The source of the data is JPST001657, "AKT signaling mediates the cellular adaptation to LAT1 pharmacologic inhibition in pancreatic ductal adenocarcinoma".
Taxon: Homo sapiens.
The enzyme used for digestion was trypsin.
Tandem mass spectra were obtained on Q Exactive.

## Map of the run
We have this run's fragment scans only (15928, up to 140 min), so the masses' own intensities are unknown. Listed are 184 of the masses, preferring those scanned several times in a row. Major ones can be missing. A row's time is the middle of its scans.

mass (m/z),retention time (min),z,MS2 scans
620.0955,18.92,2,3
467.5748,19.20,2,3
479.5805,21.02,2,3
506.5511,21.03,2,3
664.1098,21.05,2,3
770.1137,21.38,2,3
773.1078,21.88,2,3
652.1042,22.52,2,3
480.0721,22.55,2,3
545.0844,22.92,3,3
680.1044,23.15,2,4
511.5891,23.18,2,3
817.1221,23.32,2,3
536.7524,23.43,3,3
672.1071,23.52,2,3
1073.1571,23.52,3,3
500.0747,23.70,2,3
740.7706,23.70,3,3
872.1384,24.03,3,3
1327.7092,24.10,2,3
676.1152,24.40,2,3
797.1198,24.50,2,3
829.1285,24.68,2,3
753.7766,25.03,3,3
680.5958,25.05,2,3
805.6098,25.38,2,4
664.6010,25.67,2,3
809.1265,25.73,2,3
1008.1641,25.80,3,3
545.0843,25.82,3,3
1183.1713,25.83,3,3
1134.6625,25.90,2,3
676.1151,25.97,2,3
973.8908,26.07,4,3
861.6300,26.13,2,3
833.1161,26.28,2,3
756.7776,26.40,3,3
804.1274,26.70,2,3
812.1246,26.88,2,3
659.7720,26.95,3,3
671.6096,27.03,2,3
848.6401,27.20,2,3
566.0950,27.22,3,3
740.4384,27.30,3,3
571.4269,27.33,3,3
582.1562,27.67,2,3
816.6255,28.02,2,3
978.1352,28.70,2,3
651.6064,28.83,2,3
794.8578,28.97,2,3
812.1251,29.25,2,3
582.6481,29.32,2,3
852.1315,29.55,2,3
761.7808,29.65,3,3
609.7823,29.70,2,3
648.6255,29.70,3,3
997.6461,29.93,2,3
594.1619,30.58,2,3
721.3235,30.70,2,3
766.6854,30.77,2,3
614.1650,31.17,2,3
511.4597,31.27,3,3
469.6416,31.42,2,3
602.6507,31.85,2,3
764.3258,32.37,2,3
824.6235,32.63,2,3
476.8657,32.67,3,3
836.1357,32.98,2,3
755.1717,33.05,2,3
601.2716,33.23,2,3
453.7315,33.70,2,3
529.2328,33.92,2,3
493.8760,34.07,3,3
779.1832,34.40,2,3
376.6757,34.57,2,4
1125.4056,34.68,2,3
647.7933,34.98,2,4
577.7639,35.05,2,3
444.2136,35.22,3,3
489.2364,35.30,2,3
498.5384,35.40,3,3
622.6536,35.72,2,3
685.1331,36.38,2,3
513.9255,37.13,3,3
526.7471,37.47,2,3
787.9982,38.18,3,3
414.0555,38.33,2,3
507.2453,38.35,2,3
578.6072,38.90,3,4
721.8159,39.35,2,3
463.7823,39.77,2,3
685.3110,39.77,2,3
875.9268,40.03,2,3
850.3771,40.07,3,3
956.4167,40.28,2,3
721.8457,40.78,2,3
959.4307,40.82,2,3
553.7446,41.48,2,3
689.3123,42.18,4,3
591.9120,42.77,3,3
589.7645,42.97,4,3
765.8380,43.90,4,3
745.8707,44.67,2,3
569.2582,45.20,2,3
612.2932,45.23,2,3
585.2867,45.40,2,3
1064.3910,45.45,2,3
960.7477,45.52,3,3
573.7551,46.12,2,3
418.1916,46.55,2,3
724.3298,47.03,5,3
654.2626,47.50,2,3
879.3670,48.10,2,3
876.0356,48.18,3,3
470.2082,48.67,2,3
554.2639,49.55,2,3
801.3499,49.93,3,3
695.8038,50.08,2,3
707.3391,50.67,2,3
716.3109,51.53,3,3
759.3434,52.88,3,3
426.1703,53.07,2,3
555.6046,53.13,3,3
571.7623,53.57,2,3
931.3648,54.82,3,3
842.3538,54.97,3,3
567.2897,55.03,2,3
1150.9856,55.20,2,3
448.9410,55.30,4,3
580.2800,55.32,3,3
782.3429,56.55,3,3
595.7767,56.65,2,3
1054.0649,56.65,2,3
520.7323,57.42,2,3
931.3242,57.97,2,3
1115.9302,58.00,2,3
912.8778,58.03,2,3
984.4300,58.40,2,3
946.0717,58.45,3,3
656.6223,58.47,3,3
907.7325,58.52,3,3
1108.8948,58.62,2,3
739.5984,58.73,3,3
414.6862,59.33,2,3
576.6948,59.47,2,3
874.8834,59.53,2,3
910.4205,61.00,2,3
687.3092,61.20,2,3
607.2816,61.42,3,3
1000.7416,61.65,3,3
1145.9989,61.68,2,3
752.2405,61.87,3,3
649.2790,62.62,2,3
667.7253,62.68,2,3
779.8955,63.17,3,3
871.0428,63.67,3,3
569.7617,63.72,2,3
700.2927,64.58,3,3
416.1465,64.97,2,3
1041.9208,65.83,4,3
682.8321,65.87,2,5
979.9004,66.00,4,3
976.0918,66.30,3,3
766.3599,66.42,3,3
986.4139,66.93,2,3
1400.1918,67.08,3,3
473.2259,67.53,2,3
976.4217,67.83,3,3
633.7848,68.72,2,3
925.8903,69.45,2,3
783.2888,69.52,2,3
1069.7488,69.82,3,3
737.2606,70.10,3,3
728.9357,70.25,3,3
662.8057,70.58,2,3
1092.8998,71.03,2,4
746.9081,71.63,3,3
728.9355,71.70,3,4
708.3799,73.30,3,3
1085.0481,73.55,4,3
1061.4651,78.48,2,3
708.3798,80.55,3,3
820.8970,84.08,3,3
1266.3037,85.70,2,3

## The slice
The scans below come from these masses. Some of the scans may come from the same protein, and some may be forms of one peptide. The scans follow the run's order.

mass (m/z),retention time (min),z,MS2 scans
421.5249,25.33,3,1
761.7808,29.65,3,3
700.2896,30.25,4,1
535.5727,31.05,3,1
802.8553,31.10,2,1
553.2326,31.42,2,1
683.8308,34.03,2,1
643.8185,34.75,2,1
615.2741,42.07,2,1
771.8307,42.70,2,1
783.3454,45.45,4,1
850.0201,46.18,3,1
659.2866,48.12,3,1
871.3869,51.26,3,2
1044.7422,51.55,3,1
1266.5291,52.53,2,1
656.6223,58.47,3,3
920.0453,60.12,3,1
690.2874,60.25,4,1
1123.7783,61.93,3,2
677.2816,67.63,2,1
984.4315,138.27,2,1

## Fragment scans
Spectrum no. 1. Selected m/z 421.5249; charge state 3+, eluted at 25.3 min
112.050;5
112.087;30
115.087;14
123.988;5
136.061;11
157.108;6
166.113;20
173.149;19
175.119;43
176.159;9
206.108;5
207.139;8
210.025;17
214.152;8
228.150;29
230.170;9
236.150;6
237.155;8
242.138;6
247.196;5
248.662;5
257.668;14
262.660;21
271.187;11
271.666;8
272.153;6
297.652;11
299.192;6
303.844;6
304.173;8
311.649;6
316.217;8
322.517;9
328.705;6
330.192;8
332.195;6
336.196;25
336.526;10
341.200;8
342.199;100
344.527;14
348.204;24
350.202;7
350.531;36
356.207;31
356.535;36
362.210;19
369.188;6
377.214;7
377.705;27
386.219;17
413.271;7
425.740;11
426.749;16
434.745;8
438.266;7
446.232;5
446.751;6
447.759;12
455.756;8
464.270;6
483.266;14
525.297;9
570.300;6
Ranking: {"[TMT6plex]-S[Phospho]RS[Phospho]PDRR": "probable, 90%"}
Protein: RNA-binding protein 8A (RBM8A, Q9Y5S9)
Labelled peaks:
m/z 112.087: imm R-17
m/z 157.108: y1-18
m/z 166.113: y2(2+)
m/z 175.119: y1
m/z 228.150: b2-98(2+)
m/z 230.170: cleaved tag
m/z 272.153: y4(2+)
m/z 311.649: b3-98(2+)
m/z 525.297: y4-18

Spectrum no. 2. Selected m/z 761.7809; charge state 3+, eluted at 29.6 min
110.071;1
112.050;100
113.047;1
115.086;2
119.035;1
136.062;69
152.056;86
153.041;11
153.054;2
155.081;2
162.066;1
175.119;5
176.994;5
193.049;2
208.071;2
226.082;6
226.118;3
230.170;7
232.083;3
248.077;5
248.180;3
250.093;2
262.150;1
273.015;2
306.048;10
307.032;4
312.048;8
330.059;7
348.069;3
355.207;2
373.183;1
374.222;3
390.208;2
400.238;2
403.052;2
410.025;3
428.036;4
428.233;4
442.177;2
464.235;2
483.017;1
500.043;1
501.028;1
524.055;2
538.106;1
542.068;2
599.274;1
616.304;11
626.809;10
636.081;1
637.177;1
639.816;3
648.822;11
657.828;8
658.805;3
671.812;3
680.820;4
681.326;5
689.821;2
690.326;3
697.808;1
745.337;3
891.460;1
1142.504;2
Ranking: no reliable match

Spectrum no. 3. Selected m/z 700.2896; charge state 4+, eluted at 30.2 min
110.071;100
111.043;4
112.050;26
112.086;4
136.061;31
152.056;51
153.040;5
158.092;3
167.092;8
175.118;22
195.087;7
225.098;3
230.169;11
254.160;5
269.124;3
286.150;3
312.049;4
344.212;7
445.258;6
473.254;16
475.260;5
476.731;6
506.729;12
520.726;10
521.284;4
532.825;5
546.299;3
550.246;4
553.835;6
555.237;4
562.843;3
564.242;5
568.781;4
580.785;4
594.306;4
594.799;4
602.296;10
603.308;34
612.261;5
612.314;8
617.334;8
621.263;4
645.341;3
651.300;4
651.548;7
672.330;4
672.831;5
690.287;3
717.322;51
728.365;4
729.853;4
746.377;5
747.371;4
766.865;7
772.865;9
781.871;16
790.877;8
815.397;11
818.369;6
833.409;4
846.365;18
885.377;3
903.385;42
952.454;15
Ranking: {"[TMT6plex]-NEEDEGHSNSS[Phospho]PRHS[Phospho]EAATAQR": "favoured, 75%", "[TMT6plex]-NEEDEGHS[Phospho]NSSPRHS[Phospho]EAATAQR": "outside chance, 10%", "[TMT6plex]-NEEDEGHSNS[Phospho]SPRHS[Phospho]EAATAQR": "outside chance, 5%"}
Protein: Heterogeneous nuclear ribonucleoprotein D0 (HNRNPD, Q14103)
Labelled peaks for the leading candidate:
m/z 110.071: imm H
m/z 112.086: imm R-17
m/z 158.092: y1-17
m/z 167.092: GH-28 internal
m/z 175.118: y1
m/z 195.087: GH internal
m/z 225.098: HS internal
m/z 230.169: cleaved tag
m/z 254.160: PR internal
m/z 286.150: y2-17
m/z 344.212: b1
m/z 445.258: a2
m/z 473.254: b2
m/z 475.260: y4
m/z 476.731: y9-98(2+)
m/z 520.726: b7(2+)
m/z 546.299: y5
m/z 555.237: b8-18(2+)
m/z 564.242: b8(2+)
m/z 602.296: b3
m/z 603.308: y11-98(2+)
m/z 612.261: b9-18(2+)
m/z 617.334: y6
m/z 621.263: b9(2+)
m/z 717.322: b4
m/z 728.365: y7-18
m/z 746.377: y7
m/z 815.397: y8-98
m/z 818.369: a5
m/z 846.365: b5
m/z 885.377: b6-18
m/z 903.385: b6
m/z 952.454: y9-98

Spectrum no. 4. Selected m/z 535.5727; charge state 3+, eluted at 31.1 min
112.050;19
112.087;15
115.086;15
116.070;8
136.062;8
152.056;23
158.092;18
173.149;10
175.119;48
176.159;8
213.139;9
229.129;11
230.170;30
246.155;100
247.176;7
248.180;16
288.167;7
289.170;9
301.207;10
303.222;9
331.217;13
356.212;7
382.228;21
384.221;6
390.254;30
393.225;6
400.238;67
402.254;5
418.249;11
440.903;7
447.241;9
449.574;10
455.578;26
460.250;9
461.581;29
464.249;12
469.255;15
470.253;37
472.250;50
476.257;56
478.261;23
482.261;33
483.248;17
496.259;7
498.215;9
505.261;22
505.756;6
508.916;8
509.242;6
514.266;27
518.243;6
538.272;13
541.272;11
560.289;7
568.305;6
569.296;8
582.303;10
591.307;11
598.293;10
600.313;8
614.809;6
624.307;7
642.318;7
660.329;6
Ranking: {"[TMT6plex]-TS[Phospho]PGGRTS[Phospho]PEAR": "probable, 95%"}
Protein: Protein bicaudal D homolog 2 (BICD2, Q8TD16)
Labelled peaks:
m/z 112.087: imm R-17
m/z 158.092: y1-17
m/z 175.119: y1
m/z 229.129: y2-17
m/z 230.170: cleaved tag
m/z 246.155: y2
m/z 303.222: a1
m/z 331.217: b1
m/z 384.221: b6-98(2+)
m/z 400.238: b2-98
m/z 472.250: y4
m/z 498.215: b2
m/z 505.261: y10-98(2+)
m/z 518.243: b8-98(2+)
m/z 541.272: y5-98
m/z 642.318: y6-98

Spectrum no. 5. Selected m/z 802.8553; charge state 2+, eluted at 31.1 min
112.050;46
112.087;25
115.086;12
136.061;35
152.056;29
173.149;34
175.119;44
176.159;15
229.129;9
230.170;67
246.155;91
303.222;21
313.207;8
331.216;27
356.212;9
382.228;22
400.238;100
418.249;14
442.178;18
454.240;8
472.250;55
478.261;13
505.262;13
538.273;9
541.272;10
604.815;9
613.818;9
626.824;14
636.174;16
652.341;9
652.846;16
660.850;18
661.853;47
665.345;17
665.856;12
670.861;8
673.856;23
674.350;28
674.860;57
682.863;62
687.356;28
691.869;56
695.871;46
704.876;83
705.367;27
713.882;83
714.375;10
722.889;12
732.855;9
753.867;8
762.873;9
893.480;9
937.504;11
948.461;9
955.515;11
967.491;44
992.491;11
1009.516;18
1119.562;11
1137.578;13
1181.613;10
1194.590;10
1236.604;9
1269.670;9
Same neutral mass as scan 4, at another charge and at about the same time. Recurring here: scan 4's b1, y1, y2 and y4.
Ranking: {"[TMT6plex]-TS[Phospho]PGGRTS[Phospho]PEAR": "probable, 85%", "[TMT6plex]-TSPGGRT[Phospho]S[Phospho]PEAR": "outside chance, 5%"}
Protein: Protein bicaudal D homolog 2 (BICD2, Q8TD16)
Labelled peaks for the leading candidate:
m/z 112.087: imm R-17
m/z 175.119: y1
m/z 229.129: y2-17
m/z 230.170: cleaved tag
m/z 246.155: y2
m/z 303.222: a1
m/z 331.216: b1
m/z 400.238: b2-98
m/z 454.240: y4-18
m/z 472.250: y4
m/z 505.262: y10-98(2+)
m/z 541.272: y5-98
m/z 753.867: precursor-98(2+)
m/z 948.461: b7-18
m/z 1009.516: y10-98

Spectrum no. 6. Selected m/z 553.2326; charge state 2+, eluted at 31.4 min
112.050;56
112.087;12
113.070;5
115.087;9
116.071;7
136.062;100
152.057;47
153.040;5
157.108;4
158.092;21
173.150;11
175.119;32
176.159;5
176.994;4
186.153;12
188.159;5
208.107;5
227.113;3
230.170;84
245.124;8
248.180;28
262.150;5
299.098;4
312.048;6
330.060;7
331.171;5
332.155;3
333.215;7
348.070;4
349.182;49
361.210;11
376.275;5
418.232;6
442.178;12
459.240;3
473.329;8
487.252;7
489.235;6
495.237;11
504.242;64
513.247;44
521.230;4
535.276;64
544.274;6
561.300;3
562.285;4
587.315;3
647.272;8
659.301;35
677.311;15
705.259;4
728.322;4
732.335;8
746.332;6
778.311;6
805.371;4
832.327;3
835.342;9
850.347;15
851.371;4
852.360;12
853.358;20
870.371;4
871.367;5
Ranking: {"[TMT6plex]-MGS[Phospho]GDSSR": "secure, 99%"}
Protein: PHD finger protein 10 (PHF10, Q8WUB8)
Labelled peaks:
m/z 112.087: imm R-17
m/z 157.108: y1-18
m/z 158.092: y1-17
m/z 175.119: y1
m/z 230.170: cleaved tag
m/z 245.124: y2-17
m/z 262.150: y2
m/z 331.171: y3-18
m/z 332.155: y3-17
m/z 333.215: a1
m/z 349.182: y3
m/z 361.210: b1
m/z 418.232: b2
m/z 487.252: b3-98
m/z 504.242: precursor-98(2+)
m/z 521.230: y5
m/z 544.274: b4-98
m/z 647.272: y7-98
m/z 659.301: b5-98
m/z 746.332: b6-98

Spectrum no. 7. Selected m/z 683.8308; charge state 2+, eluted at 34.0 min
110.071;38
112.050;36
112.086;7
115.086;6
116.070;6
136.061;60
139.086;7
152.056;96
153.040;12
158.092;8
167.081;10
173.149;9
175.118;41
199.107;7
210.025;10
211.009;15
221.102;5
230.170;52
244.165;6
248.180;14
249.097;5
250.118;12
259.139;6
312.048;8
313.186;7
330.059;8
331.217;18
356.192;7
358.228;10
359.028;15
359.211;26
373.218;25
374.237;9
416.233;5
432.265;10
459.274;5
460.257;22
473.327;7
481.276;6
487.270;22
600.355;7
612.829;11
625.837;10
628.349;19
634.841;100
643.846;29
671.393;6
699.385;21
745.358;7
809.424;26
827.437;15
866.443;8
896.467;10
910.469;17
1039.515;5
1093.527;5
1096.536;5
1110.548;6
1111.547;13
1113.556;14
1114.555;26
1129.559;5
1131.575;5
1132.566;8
Ranking: {"[TMT6plex]-ETPAAQS[Phospho]PTR": "secure, 99%"}
Protein: Smoothelin (SMTN, P53814)
Labelled peaks:
m/z 112.086: imm R-17
m/z 158.092: y1-17
m/z 175.118: y1
m/z 230.170: cleaved tag
m/z 259.139: y2-17
m/z 331.217: a1
m/z 356.192: y3-17
m/z 359.211: b1
m/z 373.218: y3
m/z 432.265: a2
m/z 460.257: b2
m/z 600.355: a4
m/z 628.349: b4
m/z 634.841: precursor-98(2+)
m/z 671.393: a5
m/z 699.385: b5
m/z 827.437: b6
m/z 896.467: b7-98
m/z 910.469: y9-98

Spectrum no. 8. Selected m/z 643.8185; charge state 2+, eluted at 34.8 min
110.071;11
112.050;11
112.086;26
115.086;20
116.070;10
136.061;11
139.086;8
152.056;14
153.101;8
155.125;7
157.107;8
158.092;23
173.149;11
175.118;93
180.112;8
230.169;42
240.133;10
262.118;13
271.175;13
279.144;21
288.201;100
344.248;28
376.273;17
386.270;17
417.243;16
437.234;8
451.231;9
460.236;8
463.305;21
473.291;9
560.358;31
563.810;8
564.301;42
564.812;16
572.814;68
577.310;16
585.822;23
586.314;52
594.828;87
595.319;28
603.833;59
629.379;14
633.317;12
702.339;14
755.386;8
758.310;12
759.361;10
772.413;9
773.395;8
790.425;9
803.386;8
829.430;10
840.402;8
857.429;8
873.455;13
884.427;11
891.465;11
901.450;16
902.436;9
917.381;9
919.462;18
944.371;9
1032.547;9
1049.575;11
Ranking: {"[TMT6plex]-RTS[Phospho]SEELR": "favoured, 80%", "[TMT6plex]-RT[Phospho]SSEELR": "outside chance, 10%", "[TMT6plex]-RTSS[Phospho]EELR": "outside chance, 5%"}
Protein: SLAIN motif-containing protein 2 (SLAIN2, Q9P270)
Labelled peaks for the leading candidate:
m/z 112.086: imm R-17
m/z 157.107: y1-18
m/z 158.092: y1-17
m/z 175.118: y1
m/z 230.169: cleaved tag
m/z 271.175: y2-17
m/z 288.201: y2
m/z 386.270: b1
m/z 417.243: y3
m/z 451.231: b6-98(2+)
m/z 594.828: precursor-98(2+)
m/z 633.317: y5
m/z 702.339: y6-98
m/z 772.413: b5-98
m/z 803.386: y7-98
m/z 901.450: b6-98

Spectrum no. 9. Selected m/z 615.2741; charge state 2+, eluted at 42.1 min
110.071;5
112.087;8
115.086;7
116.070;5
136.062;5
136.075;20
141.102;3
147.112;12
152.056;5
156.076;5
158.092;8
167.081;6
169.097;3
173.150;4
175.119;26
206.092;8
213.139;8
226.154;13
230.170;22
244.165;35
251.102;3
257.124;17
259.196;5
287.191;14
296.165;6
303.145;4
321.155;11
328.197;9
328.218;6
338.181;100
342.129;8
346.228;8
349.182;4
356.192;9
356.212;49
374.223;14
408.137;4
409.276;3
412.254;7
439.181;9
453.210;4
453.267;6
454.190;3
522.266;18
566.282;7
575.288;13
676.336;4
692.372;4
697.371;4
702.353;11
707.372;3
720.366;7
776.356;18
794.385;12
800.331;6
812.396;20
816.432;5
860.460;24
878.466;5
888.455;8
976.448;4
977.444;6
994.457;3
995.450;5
Ranking: {"[TMT6plex]-GS[Phospho]PPEDYR": "secure, 99%"}
Protein: RNA-binding protein 34 (RBM34, P42696)
Labelled peaks:
m/z 112.087: imm R-17
m/z 136.075: imm Y
m/z 158.092: y1-17
m/z 175.119: y1
m/z 230.170: cleaved tag
m/z 259.196: a1
m/z 287.191: b1
m/z 321.155: y2-17
m/z 338.181: y2
m/z 342.129: PED internal
m/z 356.212: b2-98
m/z 408.137: EDY internal
m/z 439.181: PPED internal
m/z 453.210: y3
m/z 453.267: b3-98
m/z 454.190: b2
m/z 566.282: precursor-98(2+)
m/z 776.356: y6
m/z 794.385: b6-98

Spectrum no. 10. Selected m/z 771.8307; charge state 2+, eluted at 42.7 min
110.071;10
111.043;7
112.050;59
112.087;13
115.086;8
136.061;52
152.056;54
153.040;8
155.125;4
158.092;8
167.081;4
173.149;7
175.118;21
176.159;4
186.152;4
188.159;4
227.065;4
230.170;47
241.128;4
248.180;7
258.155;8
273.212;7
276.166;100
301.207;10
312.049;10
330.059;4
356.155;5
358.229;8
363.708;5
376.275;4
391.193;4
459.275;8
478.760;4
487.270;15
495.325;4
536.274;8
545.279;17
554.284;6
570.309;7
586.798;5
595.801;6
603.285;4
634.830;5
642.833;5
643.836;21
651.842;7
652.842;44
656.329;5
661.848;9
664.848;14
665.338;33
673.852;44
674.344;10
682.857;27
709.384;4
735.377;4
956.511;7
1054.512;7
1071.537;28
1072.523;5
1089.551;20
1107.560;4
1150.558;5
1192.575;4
Ranking: {"[TMT6plex]-AGET[Phospho]RFTDT[Phospho]R": "favoured, 70%", "[TMT6plex]-AGET[Phospho]RFT[Phospho]DTR": "outside chance, 20%", "[TMT6plex]-AGETRFT[Phospho]DT[Phospho]R": "outside chance, 10%"}
Protein: Elongation factor 2 (EEF2, P13639)
Labelled peaks for the leading candidate:
m/z 112.087: imm R-17
m/z 158.092: y1-17
m/z 175.118: y1
m/z 230.170: cleaved tag
m/z 258.155: y2-98
m/z 273.212: a1
m/z 301.207: b1
m/z 358.229: b2
m/z 363.708: b5-98(2+)
m/z 459.275: a3
m/z 487.270: b3
m/z 545.279: b8-98(2+)
m/z 570.309: b4-98
m/z 1089.551: b8-98

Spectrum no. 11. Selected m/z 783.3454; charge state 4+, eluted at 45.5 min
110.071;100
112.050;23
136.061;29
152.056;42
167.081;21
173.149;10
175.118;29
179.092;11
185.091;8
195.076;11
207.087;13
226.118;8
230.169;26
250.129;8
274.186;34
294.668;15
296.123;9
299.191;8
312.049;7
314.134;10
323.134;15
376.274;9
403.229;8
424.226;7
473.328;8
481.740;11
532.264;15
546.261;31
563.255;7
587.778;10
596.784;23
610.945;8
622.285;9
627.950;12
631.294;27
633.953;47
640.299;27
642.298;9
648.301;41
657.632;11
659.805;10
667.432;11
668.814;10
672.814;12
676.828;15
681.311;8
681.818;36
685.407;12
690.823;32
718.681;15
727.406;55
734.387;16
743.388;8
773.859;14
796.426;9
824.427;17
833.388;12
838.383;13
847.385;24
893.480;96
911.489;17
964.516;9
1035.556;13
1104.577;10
Ranking: {"[TMT6plex]-SRDESASETST[Phospho]PSEHSAAPS[Phospho]PQVEVR": "uncertain, 40%", "[TMT6plex]-SRDESASETSTPS[Phospho]EHSAAPS[Phospho]PQVEVR": "outside chance, 30%", "[TMT6plex]-SRDESASETSTPSEHS[Phospho]AAPS[Phospho]PQVEVR": "outside chance, 10%", "[TMT6plex]-SRDESASETS[Phospho]TPSEHSAAPS[Phospho]PQVEVR": "outside chance, 10%"}
Protein: Unconventional myosin-XVIIIa (MYO18A, Q92614)
Labelled peaks for the leading candidate:
m/z 110.071: imm H
m/z 167.081: PS-18 internal
m/z 175.118: y1
m/z 185.091: PS internal
m/z 226.118: PQ internal
m/z 230.169: cleaved tag
m/z 274.186: y2
m/z 294.668: b3(2+)
m/z 296.123: PSE-18 internal
m/z 314.134: PSE internal
m/z 403.229: y3
m/z 481.740: b7(2+)
m/z 546.261: b8(2+)
m/z 587.778: b9-18(2+)
m/z 596.784: b9(2+)
m/z 631.294: b10-18(2+)
m/z 640.299: b10(2+)
m/z 681.818: b11-98(2+)
m/z 727.406: y6
m/z 773.859: b13-98(2+)
m/z 796.426: y7-98
m/z 838.383: b14-98(2+)
m/z 893.480: y8-98
m/z 964.516: y9-98
m/z 1035.556: y10-98

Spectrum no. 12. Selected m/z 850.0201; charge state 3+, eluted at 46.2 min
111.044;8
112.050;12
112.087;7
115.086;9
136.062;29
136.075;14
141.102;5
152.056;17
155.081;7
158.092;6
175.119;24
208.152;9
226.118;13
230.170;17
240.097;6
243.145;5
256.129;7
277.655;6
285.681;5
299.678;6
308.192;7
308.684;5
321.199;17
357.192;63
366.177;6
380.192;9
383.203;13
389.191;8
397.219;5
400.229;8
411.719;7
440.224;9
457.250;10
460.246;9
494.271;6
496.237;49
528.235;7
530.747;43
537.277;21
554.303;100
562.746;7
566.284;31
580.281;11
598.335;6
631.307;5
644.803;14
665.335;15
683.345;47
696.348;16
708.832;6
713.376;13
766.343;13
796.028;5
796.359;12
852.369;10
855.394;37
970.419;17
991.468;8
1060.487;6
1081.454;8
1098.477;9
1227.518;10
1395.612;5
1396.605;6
Ranking: {"[TMT6plex]-M[Oxidation]REDYDS[Phospho]VEQDGDEPGPQR": "secure, 99%"}
Protein: RNA-binding protein 8A (RBM8A, Q9Y5S9)
Labelled peaks:
m/z 112.087: imm R-17
m/z 136.075: imm Y
m/z 155.081: PG internal
m/z 158.092: y1-17
m/z 175.119: y1
m/z 226.118: PQ internal
m/z 230.170: cleaved tag
m/z 277.655: y5(2+)
m/z 380.192: PGPQ internal
m/z 383.203: y3-17
m/z 389.191: b4(2+)
m/z 400.229: y3
m/z 440.224: y4-17
m/z 457.250: y4
m/z 528.235: b6(2+)
m/z 537.277: y5-17
m/z 554.303: y5
m/z 562.746: b7-98(2+)
m/z 665.335: y6-18
m/z 683.345: y6
m/z 713.376: b4-64
m/z 855.394: y8
m/z 970.419: y9
m/z 991.468: b6-64
m/z 1081.454: y10-17
m/z 1098.477: y10
m/z 1227.518: y11
m/z 1395.612: y13-98
m/z 1396.605: y13-98 13C

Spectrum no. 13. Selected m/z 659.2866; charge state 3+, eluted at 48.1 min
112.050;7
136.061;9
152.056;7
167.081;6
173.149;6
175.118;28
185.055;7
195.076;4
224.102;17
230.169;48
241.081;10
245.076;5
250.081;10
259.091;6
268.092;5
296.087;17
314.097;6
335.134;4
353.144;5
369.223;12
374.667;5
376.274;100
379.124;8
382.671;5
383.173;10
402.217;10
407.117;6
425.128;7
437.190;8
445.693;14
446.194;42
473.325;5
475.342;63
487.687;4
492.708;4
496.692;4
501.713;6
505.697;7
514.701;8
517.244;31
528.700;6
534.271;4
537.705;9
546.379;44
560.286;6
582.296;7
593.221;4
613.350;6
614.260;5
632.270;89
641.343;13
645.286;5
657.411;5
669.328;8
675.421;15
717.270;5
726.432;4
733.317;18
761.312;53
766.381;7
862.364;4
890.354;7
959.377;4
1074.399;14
Ranking: {"[TMT6plex]-GDDDEES[Phospho]DEEAVK[TMT6plex]": "secure, 99%"}
Protein: U4/U6 small nuclear ribonucleoprotein Prp3 (PRPF3, O43395)
Labelled peaks:
m/z 230.169: cleaved tag
m/z 241.081: EE-18 internal
m/z 245.076: DE internal
m/z 259.091: EE internal
m/z 376.274: y1
m/z 402.217: b2
m/z 475.342: y2
m/z 517.244: b3
m/z 546.379: y3
m/z 614.260: b4-18
m/z 632.270: b4
m/z 657.411: y4-18
m/z 675.421: y4
m/z 733.317: a5
m/z 761.312: b5
m/z 862.364: a6
m/z 890.354: b6
m/z 959.377: b7-98
m/z 1074.399: b8-98

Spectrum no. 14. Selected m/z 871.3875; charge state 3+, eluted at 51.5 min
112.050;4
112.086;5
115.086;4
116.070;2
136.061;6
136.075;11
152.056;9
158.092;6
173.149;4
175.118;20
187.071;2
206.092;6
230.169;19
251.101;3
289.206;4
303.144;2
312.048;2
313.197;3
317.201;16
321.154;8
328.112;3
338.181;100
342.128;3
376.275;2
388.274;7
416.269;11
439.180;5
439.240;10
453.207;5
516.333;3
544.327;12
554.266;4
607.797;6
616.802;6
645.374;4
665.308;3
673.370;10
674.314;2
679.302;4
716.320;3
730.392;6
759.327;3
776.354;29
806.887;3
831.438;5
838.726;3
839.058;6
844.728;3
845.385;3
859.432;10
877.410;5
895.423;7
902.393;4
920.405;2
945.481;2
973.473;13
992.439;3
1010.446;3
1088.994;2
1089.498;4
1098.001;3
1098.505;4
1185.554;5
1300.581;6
Compared with scan 9, the neutral mass is about 1382.61 Da heavier. The peaks in common include scan 9's y1, y2, y3 and y6.
Ranking: {"[TMT6plex]-SVQEGENPDDGVRGS[Phospho]PPEDYR": "secure, 99%"}
Protein: RNA-binding protein 34 (RBM34, P42696)
Labelled peaks:
m/z 112.086: imm R-17
m/z 136.075: imm Y
m/z 158.092: y1-17
m/z 175.118: y1
m/z 187.071: EG internal
m/z 230.169: cleaved tag
m/z 289.206: a1
m/z 313.197: GVR internal
m/z 317.201: b1
m/z 321.154: y2-17
m/z 328.112: PDD internal
m/z 338.181: y2
m/z 342.128: PED internal
m/z 388.274: a2
m/z 416.269: b2
m/z 439.180: PPED internal
m/z 453.207: y3
m/z 516.333: a3
m/z 544.327: b3
m/z 607.797: y11-98(2+)
m/z 645.374: a4
m/z 665.308: y12-98(2+)
m/z 673.370: b4
m/z 679.302: y5
m/z 730.392: b5
m/z 759.327: y6-17
m/z 776.354: y6
m/z 806.887: b13(2+)
m/z 831.438: a6
m/z 838.726: precursor-98(3+)
m/z 839.058: precursor-98(3+) 13C
m/z 859.432: b6
m/z 902.393: y8-98
m/z 945.481: a7
m/z 973.473: b7
m/z 1088.994: b19-98(2+)
m/z 1089.498: b19-98(2+) 13C
m/z 1185.554: b9
m/z 1300.581: b10

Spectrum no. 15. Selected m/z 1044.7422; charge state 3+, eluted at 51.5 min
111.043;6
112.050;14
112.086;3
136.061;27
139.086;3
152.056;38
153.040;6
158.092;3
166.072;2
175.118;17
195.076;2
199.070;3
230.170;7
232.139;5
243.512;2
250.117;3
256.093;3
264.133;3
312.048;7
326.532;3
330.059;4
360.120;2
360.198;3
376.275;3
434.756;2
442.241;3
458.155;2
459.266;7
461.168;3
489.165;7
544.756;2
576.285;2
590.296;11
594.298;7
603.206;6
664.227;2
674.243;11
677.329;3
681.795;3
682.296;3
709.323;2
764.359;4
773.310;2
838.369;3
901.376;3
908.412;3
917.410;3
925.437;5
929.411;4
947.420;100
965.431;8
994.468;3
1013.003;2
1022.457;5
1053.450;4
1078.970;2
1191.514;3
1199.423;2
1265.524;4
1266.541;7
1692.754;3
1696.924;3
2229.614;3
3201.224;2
Ranking: {"[TMT6plex]-GTSDSSSGNVS[Phospho]EGES[Phospho]PPDSQEDSFQGR": "secure, 99%"}
Protein: PHD finger protein 10 (PHF10, Q8WUB8)
Labelled peaks:
m/z 112.086: imm R-17
m/z 158.092: y1-17
m/z 175.118: y1
m/z 230.170: cleaved tag
m/z 232.139: y2
m/z 360.198: y3
m/z 576.285: y5-18
m/z 590.296: b4
m/z 594.298: y5
m/z 677.329: b5
m/z 681.795: y12(2+)
m/z 682.296: y12(2+) 13C
m/z 709.323: y6
m/z 764.359: b6
m/z 838.369: y7
m/z 908.412: b8
m/z 1022.457: b9
m/z 1053.450: y9
m/z 1265.524: y11

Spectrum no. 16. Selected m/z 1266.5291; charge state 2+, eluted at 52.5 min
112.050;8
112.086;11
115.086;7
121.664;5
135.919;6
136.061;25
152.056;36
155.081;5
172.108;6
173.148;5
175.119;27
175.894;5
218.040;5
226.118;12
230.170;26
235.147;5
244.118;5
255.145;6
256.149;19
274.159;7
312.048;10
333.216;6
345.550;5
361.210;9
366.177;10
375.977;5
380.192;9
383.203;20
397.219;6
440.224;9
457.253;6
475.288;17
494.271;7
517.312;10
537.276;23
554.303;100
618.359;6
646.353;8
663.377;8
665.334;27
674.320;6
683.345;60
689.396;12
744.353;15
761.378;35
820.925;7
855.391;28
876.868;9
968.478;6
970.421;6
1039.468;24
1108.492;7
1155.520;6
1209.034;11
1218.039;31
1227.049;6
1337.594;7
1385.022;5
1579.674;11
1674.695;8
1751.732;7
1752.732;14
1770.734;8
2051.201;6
Relative to scan 12, this peptide measures about 15.99 Da lighter. Shared peaks include that scan's y1, y4, y5, y6, y8 and y9.
Ranking: {"[TMT6plex]-MREDYDS[Phospho]VEQDGDEPGPQR": "secure, 99%"}
Protein: RNA-binding protein 8A (RBM8A, Q9Y5S9)
Labelled peaks:
m/z 112.086: imm R-17
m/z 155.081: PG internal
m/z 175.119: y1
m/z 226.118: PQ internal
m/z 230.170: cleaved tag
m/z 333.216: a1
m/z 361.210: b1
m/z 380.192: PGPQ internal
m/z 383.203: y3-17
m/z 440.224: y4-17
m/z 457.253: y4
m/z 517.312: b2
m/z 537.276: y5-17
m/z 554.303: y5
m/z 618.359: a3
m/z 646.353: b3
m/z 665.334: y6-18
m/z 683.345: y6
m/z 744.353: b4-17
m/z 761.378: b4
m/z 855.391: y8
m/z 970.421: y9
m/z 1039.468: b6
m/z 1108.492: b7-98
m/z 1579.674: b11-98
m/z 1751.732: b13-98

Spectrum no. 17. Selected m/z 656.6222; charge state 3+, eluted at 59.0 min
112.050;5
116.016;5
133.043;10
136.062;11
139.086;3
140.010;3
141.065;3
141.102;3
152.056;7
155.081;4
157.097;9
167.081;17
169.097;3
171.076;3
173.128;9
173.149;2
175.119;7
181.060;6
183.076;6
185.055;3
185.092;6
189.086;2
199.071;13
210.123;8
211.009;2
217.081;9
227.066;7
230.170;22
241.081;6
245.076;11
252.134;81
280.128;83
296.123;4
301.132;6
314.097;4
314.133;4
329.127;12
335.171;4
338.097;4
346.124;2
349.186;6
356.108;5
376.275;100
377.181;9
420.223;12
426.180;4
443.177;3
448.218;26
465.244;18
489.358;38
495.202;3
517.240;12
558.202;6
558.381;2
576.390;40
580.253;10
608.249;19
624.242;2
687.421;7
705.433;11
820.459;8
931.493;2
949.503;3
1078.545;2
Ranking: {"[Acetyl]-AS[Phospho]PPAC[Carbamidomethyl]PSEEDESLK[TMT6plex]": "secure, 99%"}
Protein: cAMP-dependent protein kinase type I-beta regulatory subunit (PRKAR1B, P31321)
Labelled peaks:
m/z 133.043: imm C(cam)
m/z 141.102: PA-28 internal
m/z 157.097: PS-28 internal
m/z 167.081: PS-18 internal
m/z 169.097: PA internal
m/z 183.076: b2-98
m/z 185.092: PS internal
m/z 189.086: SE-28 internal
m/z 199.071: SE-18 internal
m/z 217.081: SE internal
m/z 227.066: ED-18 internal
m/z 230.170: cleaved tag
m/z 245.076: ED internal
m/z 280.128: b3-98
m/z 296.123: PSE-18 internal
m/z 314.133: PSE internal
m/z 329.127: PAC[Carbamidomethyl] internal
m/z 346.124: SEE internal
m/z 376.275: y1
m/z 377.181: b4-98
m/z 426.180: PPAC[Carbamidomethyl] internal
m/z 443.177: PSEE internal
m/z 448.218: b5-98
m/z 489.358: y2
m/z 558.202: PSEED internal
m/z 558.381: y3-18
m/z 576.390: y3
m/z 608.249: b6-98
m/z 687.421: y4-18
m/z 705.433: y4
m/z 820.459: y5
m/z 931.493: y6-18
m/z 949.503: y6
m/z 1078.545: y7

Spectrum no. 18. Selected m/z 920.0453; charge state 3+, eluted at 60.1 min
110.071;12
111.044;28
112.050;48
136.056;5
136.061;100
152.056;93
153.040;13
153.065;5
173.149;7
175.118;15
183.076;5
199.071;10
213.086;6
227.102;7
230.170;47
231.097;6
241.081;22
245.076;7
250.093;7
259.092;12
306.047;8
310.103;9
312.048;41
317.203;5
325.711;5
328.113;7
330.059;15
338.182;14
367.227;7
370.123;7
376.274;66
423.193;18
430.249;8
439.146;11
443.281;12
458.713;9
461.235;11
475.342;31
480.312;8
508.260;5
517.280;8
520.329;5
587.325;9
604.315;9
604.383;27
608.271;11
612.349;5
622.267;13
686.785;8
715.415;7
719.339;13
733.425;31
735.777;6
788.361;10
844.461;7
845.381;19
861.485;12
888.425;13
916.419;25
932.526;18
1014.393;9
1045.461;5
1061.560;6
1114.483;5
Ranking: {"[TMT6plex]-AESSDS[Phospho]GAES[Phospho]EEEEAQEEVK[TMT6plex]": "secure, 99%"}
Protein: Acyl-CoA-binding domain-containing protein 5 (ACBD5, Q5T8D3)
Labelled peaks:
m/z 230.170: cleaved tag
m/z 376.274: y1
m/z 430.249: b2
m/z 475.342: y2
m/z 517.280: b3
m/z 604.315: b4
m/z 604.383: y3
m/z 715.415: y4-18
m/z 719.339: b5
m/z 733.425: y4
m/z 788.361: b6-98
m/z 844.461: y5-17
m/z 845.381: b7-98
m/z 861.485: y5
m/z 916.419: b8-98
m/z 932.526: y6
m/z 1014.393: b8
m/z 1045.461: b9-98
m/z 1061.560: y7

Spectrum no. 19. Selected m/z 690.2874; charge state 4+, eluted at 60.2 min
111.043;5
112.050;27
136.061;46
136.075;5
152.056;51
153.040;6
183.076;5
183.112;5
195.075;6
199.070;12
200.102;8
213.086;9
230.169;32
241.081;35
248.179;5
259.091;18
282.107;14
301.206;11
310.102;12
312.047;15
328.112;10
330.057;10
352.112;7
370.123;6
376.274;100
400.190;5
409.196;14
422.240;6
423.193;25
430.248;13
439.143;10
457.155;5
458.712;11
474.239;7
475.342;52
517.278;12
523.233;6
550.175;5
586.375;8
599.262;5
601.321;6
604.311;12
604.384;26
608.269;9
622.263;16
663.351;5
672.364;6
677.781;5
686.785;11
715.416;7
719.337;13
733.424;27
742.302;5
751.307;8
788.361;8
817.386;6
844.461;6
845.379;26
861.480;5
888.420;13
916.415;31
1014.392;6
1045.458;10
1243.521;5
Same neutral mass as scan 18, at another charge and at about the same time. Shared peaks include scan 18's b4, b5, b8, y1, y2, y3, y4 and y5.
Ranking: {"[TMT6plex]-AESSDS[Phospho]GAES[Phospho]EEEEAQEEVK[TMT6plex]": "secure, 99%"}
Protein: Acyl-CoA-binding domain-containing protein 5 (ACBD5, Q5T8D3)
Labelled peaks:
m/z 200.102: AQ internal
m/z 230.169: cleaved tag
m/z 241.081: EE-18 internal
m/z 259.091: EE internal
m/z 301.206: b1
m/z 376.274: y1
m/z 422.240: y5-18(2+)
m/z 430.248: b2
m/z 475.342: y2
m/z 517.278: b3
m/z 586.375: y3-18
m/z 604.311: b4
m/z 604.384: y3
m/z 715.416: y4-18
m/z 719.337: b5
m/z 733.424: y4
m/z 788.361: b6-98
m/z 844.461: y5-17
m/z 845.379: b7-98
m/z 861.480: y5
m/z 916.415: b8-98
m/z 1014.392: b8
m/z 1045.458: b9-98

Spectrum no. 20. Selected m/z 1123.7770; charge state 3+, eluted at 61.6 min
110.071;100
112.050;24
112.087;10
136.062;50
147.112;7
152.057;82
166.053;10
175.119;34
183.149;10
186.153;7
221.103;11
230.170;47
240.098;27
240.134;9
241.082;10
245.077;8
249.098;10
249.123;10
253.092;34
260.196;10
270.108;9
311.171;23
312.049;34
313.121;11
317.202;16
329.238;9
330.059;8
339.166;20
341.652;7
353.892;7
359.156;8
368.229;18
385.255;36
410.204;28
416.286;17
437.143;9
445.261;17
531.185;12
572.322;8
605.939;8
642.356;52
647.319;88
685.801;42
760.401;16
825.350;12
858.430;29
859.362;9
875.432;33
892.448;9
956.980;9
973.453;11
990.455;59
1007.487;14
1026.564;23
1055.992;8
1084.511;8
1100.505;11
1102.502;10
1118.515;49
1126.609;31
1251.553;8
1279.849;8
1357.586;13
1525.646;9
Ranking: {"[TMT6plex]-SQSDLDDQHDYDS[Phospho]VAS[Phospho]DEDTDQEPLR": "probable, 85%", "[TMT6plex]-SQSDLDDQHDY[Phospho]DSVAS[Phospho]DEDTDQEPLR": "outside chance, 15%"}
Protein: ARF GTPase-activating protein GIT1 (GIT1, Q9Y2X7)
Labelled peaks for the leading candidate:
m/z 110.071: imm H
m/z 112.087: imm R-17
m/z 175.119: y1
m/z 230.170: cleaved tag
m/z 245.077: DE internal
m/z 253.092: HD internal
m/z 317.202: b1
m/z 368.229: y3-17
m/z 385.255: y3
m/z 445.261: b2
m/z 531.185: HDYD internal
m/z 642.356: y5
m/z 647.319: b4
m/z 685.801: b10(2+)
m/z 760.401: b5
m/z 858.430: y7
m/z 859.362: b13-98(2+)
m/z 875.432: b6
m/z 973.453: y8
m/z 990.455: b7
m/z 1100.505: b8-18
m/z 1102.502: y9
m/z 1118.515: b8
m/z 1357.586: y12-98

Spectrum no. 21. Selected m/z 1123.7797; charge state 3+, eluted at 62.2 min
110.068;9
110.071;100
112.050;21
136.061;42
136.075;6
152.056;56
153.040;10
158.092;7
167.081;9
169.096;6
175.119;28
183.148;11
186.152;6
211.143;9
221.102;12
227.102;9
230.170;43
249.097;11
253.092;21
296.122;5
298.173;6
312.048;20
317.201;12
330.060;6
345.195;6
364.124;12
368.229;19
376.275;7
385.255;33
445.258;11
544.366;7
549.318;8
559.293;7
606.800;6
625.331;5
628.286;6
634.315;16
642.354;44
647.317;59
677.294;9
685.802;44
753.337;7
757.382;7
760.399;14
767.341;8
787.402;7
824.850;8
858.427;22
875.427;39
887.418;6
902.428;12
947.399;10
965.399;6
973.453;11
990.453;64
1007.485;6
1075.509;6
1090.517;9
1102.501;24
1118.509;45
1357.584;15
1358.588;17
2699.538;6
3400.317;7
Same precursor as scan 20. Shared peaks include that scan's b8, b10(2+), y1, y3, y5, y7, y8 and y9.
Ranking: {"[TMT6plex]-SQSDLDDQHDYDS[Phospho]VAS[Phospho]DEDTDQEPLR": "probable, 95%"}
Protein: ARF GTPase-activating protein GIT1 (GIT1, Q9Y2X7)
Labelled peaks:
m/z 110.071: imm H
m/z 136.075: imm Y
m/z 158.092: y1-17
m/z 175.119: y1
m/z 183.148: PL-28 internal
m/z 211.143: PL internal
m/z 227.102: EP internal
m/z 230.170: cleaved tag
m/z 253.092: HD internal
m/z 317.201: b1
m/z 368.229: y3-17
m/z 385.255: y3
m/z 445.258: b2
m/z 625.331: y5-17
m/z 628.286: b9(2+)
m/z 642.354: y5
m/z 647.317: b4
m/z 677.294: b10-17(2+)
m/z 685.802: b10(2+)
m/z 757.382: y6
m/z 760.399: b5
m/z 767.341: b11(2+)
m/z 824.850: b12(2+)
m/z 858.427: y7
m/z 875.427: b6
m/z 973.453: y8
m/z 990.453: b7
m/z 1090.517: a8
m/z 1102.501: y9
m/z 1118.509: b8
m/z 1357.584: y12-98
m/z 1358.588: y12-98 13C

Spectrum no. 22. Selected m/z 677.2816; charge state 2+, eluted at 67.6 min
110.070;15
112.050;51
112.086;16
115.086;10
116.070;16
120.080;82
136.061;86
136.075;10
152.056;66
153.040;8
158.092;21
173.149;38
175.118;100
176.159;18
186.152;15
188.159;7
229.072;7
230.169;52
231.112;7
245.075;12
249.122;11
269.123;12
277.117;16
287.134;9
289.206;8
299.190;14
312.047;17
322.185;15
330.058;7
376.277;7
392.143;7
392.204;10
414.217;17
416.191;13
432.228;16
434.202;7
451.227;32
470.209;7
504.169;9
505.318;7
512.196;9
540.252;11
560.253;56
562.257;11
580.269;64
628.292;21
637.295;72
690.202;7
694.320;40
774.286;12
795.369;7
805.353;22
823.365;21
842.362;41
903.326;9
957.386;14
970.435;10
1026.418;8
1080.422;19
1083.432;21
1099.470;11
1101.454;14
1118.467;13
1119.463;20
Ranking: {"[TMT6plex]-S[Phospho]DFDEFER": "secure, 99%"}
Protein: Splicing factor U2AF 65 kDa subunit (U2AF2, P26368)
Labelled peaks:
m/z 112.086: imm R-17
m/z 120.080: imm F
m/z 158.092: y1-17
m/z 175.118: y1
m/z 230.169: cleaved tag
m/z 287.134: y2-17
m/z 392.143: FDE internal
m/z 414.217: b2-98
m/z 434.202: y3-17
m/z 451.227: y3
m/z 512.196: b2
m/z 562.257: y4-18
m/z 580.269: y4
m/z 628.292: precursor-98(2+)
m/z 774.286: b4
m/z 805.353: b5-98
m/z 842.362: y6
m/z 903.326: b5
m/z 957.386: y7

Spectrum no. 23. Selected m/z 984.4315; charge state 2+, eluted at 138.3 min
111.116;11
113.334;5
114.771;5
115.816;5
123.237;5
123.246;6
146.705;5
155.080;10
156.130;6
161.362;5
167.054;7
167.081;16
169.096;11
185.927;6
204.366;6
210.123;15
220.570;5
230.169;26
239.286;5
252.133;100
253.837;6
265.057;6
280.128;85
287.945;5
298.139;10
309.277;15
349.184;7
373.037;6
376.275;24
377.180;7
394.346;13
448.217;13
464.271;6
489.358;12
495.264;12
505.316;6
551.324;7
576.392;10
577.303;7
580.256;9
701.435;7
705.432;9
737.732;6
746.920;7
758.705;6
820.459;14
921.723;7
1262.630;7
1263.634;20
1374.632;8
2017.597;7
Same neutral mass as scan 17, at another charge, but 79 min later. The peaks in common include that scan's y1, y2, y3, y4 and y5.
Ranking: {"[Acetyl]-AS[Phospho]PPAC[Carbamidomethyl]PSEEDESLK[TMT6plex]": "secure, 99%"}
Protein: cAMP-dependent protein kinase type I-beta regulatory subunit (PRKAR1B, P31321)
Labelled peaks:
m/z 230.169: cleaved tag
m/z 280.128: b3-98
m/z 376.275: y1
m/z 377.180: b4-98
m/z 448.217: b5-98
m/z 489.358: y2
m/z 576.392: y3
m/z 705.432: y4
m/z 820.459: y5
m/z 1262.630: y9

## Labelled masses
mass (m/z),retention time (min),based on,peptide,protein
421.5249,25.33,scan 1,[TMT6plex]-S[Phospho]RS[Phospho]PDRR,RBM8A
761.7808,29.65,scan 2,unknown,-
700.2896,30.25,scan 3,[TMT6plex]-NEEDEGHSNSS[Phospho]PRHS[Phospho]EAATAQR (site uncertain),HNRNPD
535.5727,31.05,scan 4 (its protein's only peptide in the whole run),[TMT6plex]-TS[Phospho]PGGRTS[Phospho]PEAR,BICD2 (rests on one peptide)
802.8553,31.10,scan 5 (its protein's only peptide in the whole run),[TMT6plex]-TS[Phospho]PGGRTS[Phospho]PEAR (site uncertain),BICD2 (rests on one peptide)
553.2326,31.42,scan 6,[TMT6plex]-MGS[Phospho]GDSSR,PHF10
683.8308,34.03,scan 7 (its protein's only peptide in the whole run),[TMT6plex]-ETPAAQS[Phospho]PTR,SMTN (rests on one peptide)
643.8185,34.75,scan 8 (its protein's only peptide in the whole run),[TMT6plex]-RTS[Phospho]SEELR (site uncertain),SLAIN2 (rests on one peptide)
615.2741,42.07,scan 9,[TMT6plex]-GS[Phospho]PPEDYR,RBM34
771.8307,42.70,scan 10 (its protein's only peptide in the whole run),[TMT6plex]-AGET[Phospho]RFTDT[Phospho]R (site uncertain),EEF2 (rests on one peptide)
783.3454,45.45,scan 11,[TMT6plex]-SRDESASETST[Phospho]PSEHSAAPS[Phospho]PQVEVR (site uncertain),MYO18A
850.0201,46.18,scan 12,[TMT6plex]-M[Oxidation]REDYDS[Phospho]VEQDGDEPGPQR,RBM8A
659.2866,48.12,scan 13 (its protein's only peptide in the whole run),[TMT6plex]-GDDDEES[Phospho]DEEAVK[TMT6plex],PRPF3 (rests on one peptide)
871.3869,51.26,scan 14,[TMT6plex]-SVQEGENPDDGVRGS[Phospho]PPEDYR,RBM34
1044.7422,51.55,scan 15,[TMT6plex]-GTSDSSSGNVS[Phospho]EGES[Phospho]PPDSQEDSFQGR,PHF10
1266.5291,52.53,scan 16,[TMT6plex]-MREDYDS[Phospho]VEQDGDEPGPQR,RBM8A
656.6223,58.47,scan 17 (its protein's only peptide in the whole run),[Acetyl]-AS[Phospho]PPAC[Carbamidomethyl]PSEEDESLK[TMT6plex],PRKAR1B (rests on one peptide)
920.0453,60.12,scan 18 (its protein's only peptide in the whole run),[TMT6plex]-AESSDS[Phospho]GAES[Phospho]EEEEAQEEVK[TMT6plex],ACBD5 (rests on one peptide)
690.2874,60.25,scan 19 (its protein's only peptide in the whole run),[TMT6plex]-AESSDS[Phospho]GAES[Phospho]EEEEAQEEVK[TMT6plex],ACBD5 (rests on one peptide)
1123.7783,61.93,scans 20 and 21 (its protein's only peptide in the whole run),[TMT6plex]-SQSDLDDQHDYDS[Phospho]VAS[Phospho]DEDTDQEPLR,GIT1 (rests on one peptide)
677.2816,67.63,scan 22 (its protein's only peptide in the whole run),[TMT6plex]-S[Phospho]DFDEFER,U2AF2 (rests on one peptide)
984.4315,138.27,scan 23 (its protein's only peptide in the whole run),[Acetyl]-AS[Phospho]PPAC[Carbamidomethyl]PSEEDESLK[TMT6plex],PRKAR1B (rests on one peptide)

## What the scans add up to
- Scans 1, 12 and 16: 2 peptides of RNA-binding protein 8A (RBM8A, Q9Y5S9). These scans cover residues 50-68 and 166-172 of its 174 residues.
- Scans 6 and 15: 2 peptides of PHD finger protein 10 (PHF10, Q8WUB8). These scans cover residues 48-55 and 317-343 of its 498 residues.
- Scans 9 and 14: 2 peptides of RNA-binding protein 34 (RBM34, P42696). These scans cover residues 14-34 of its 430 residues.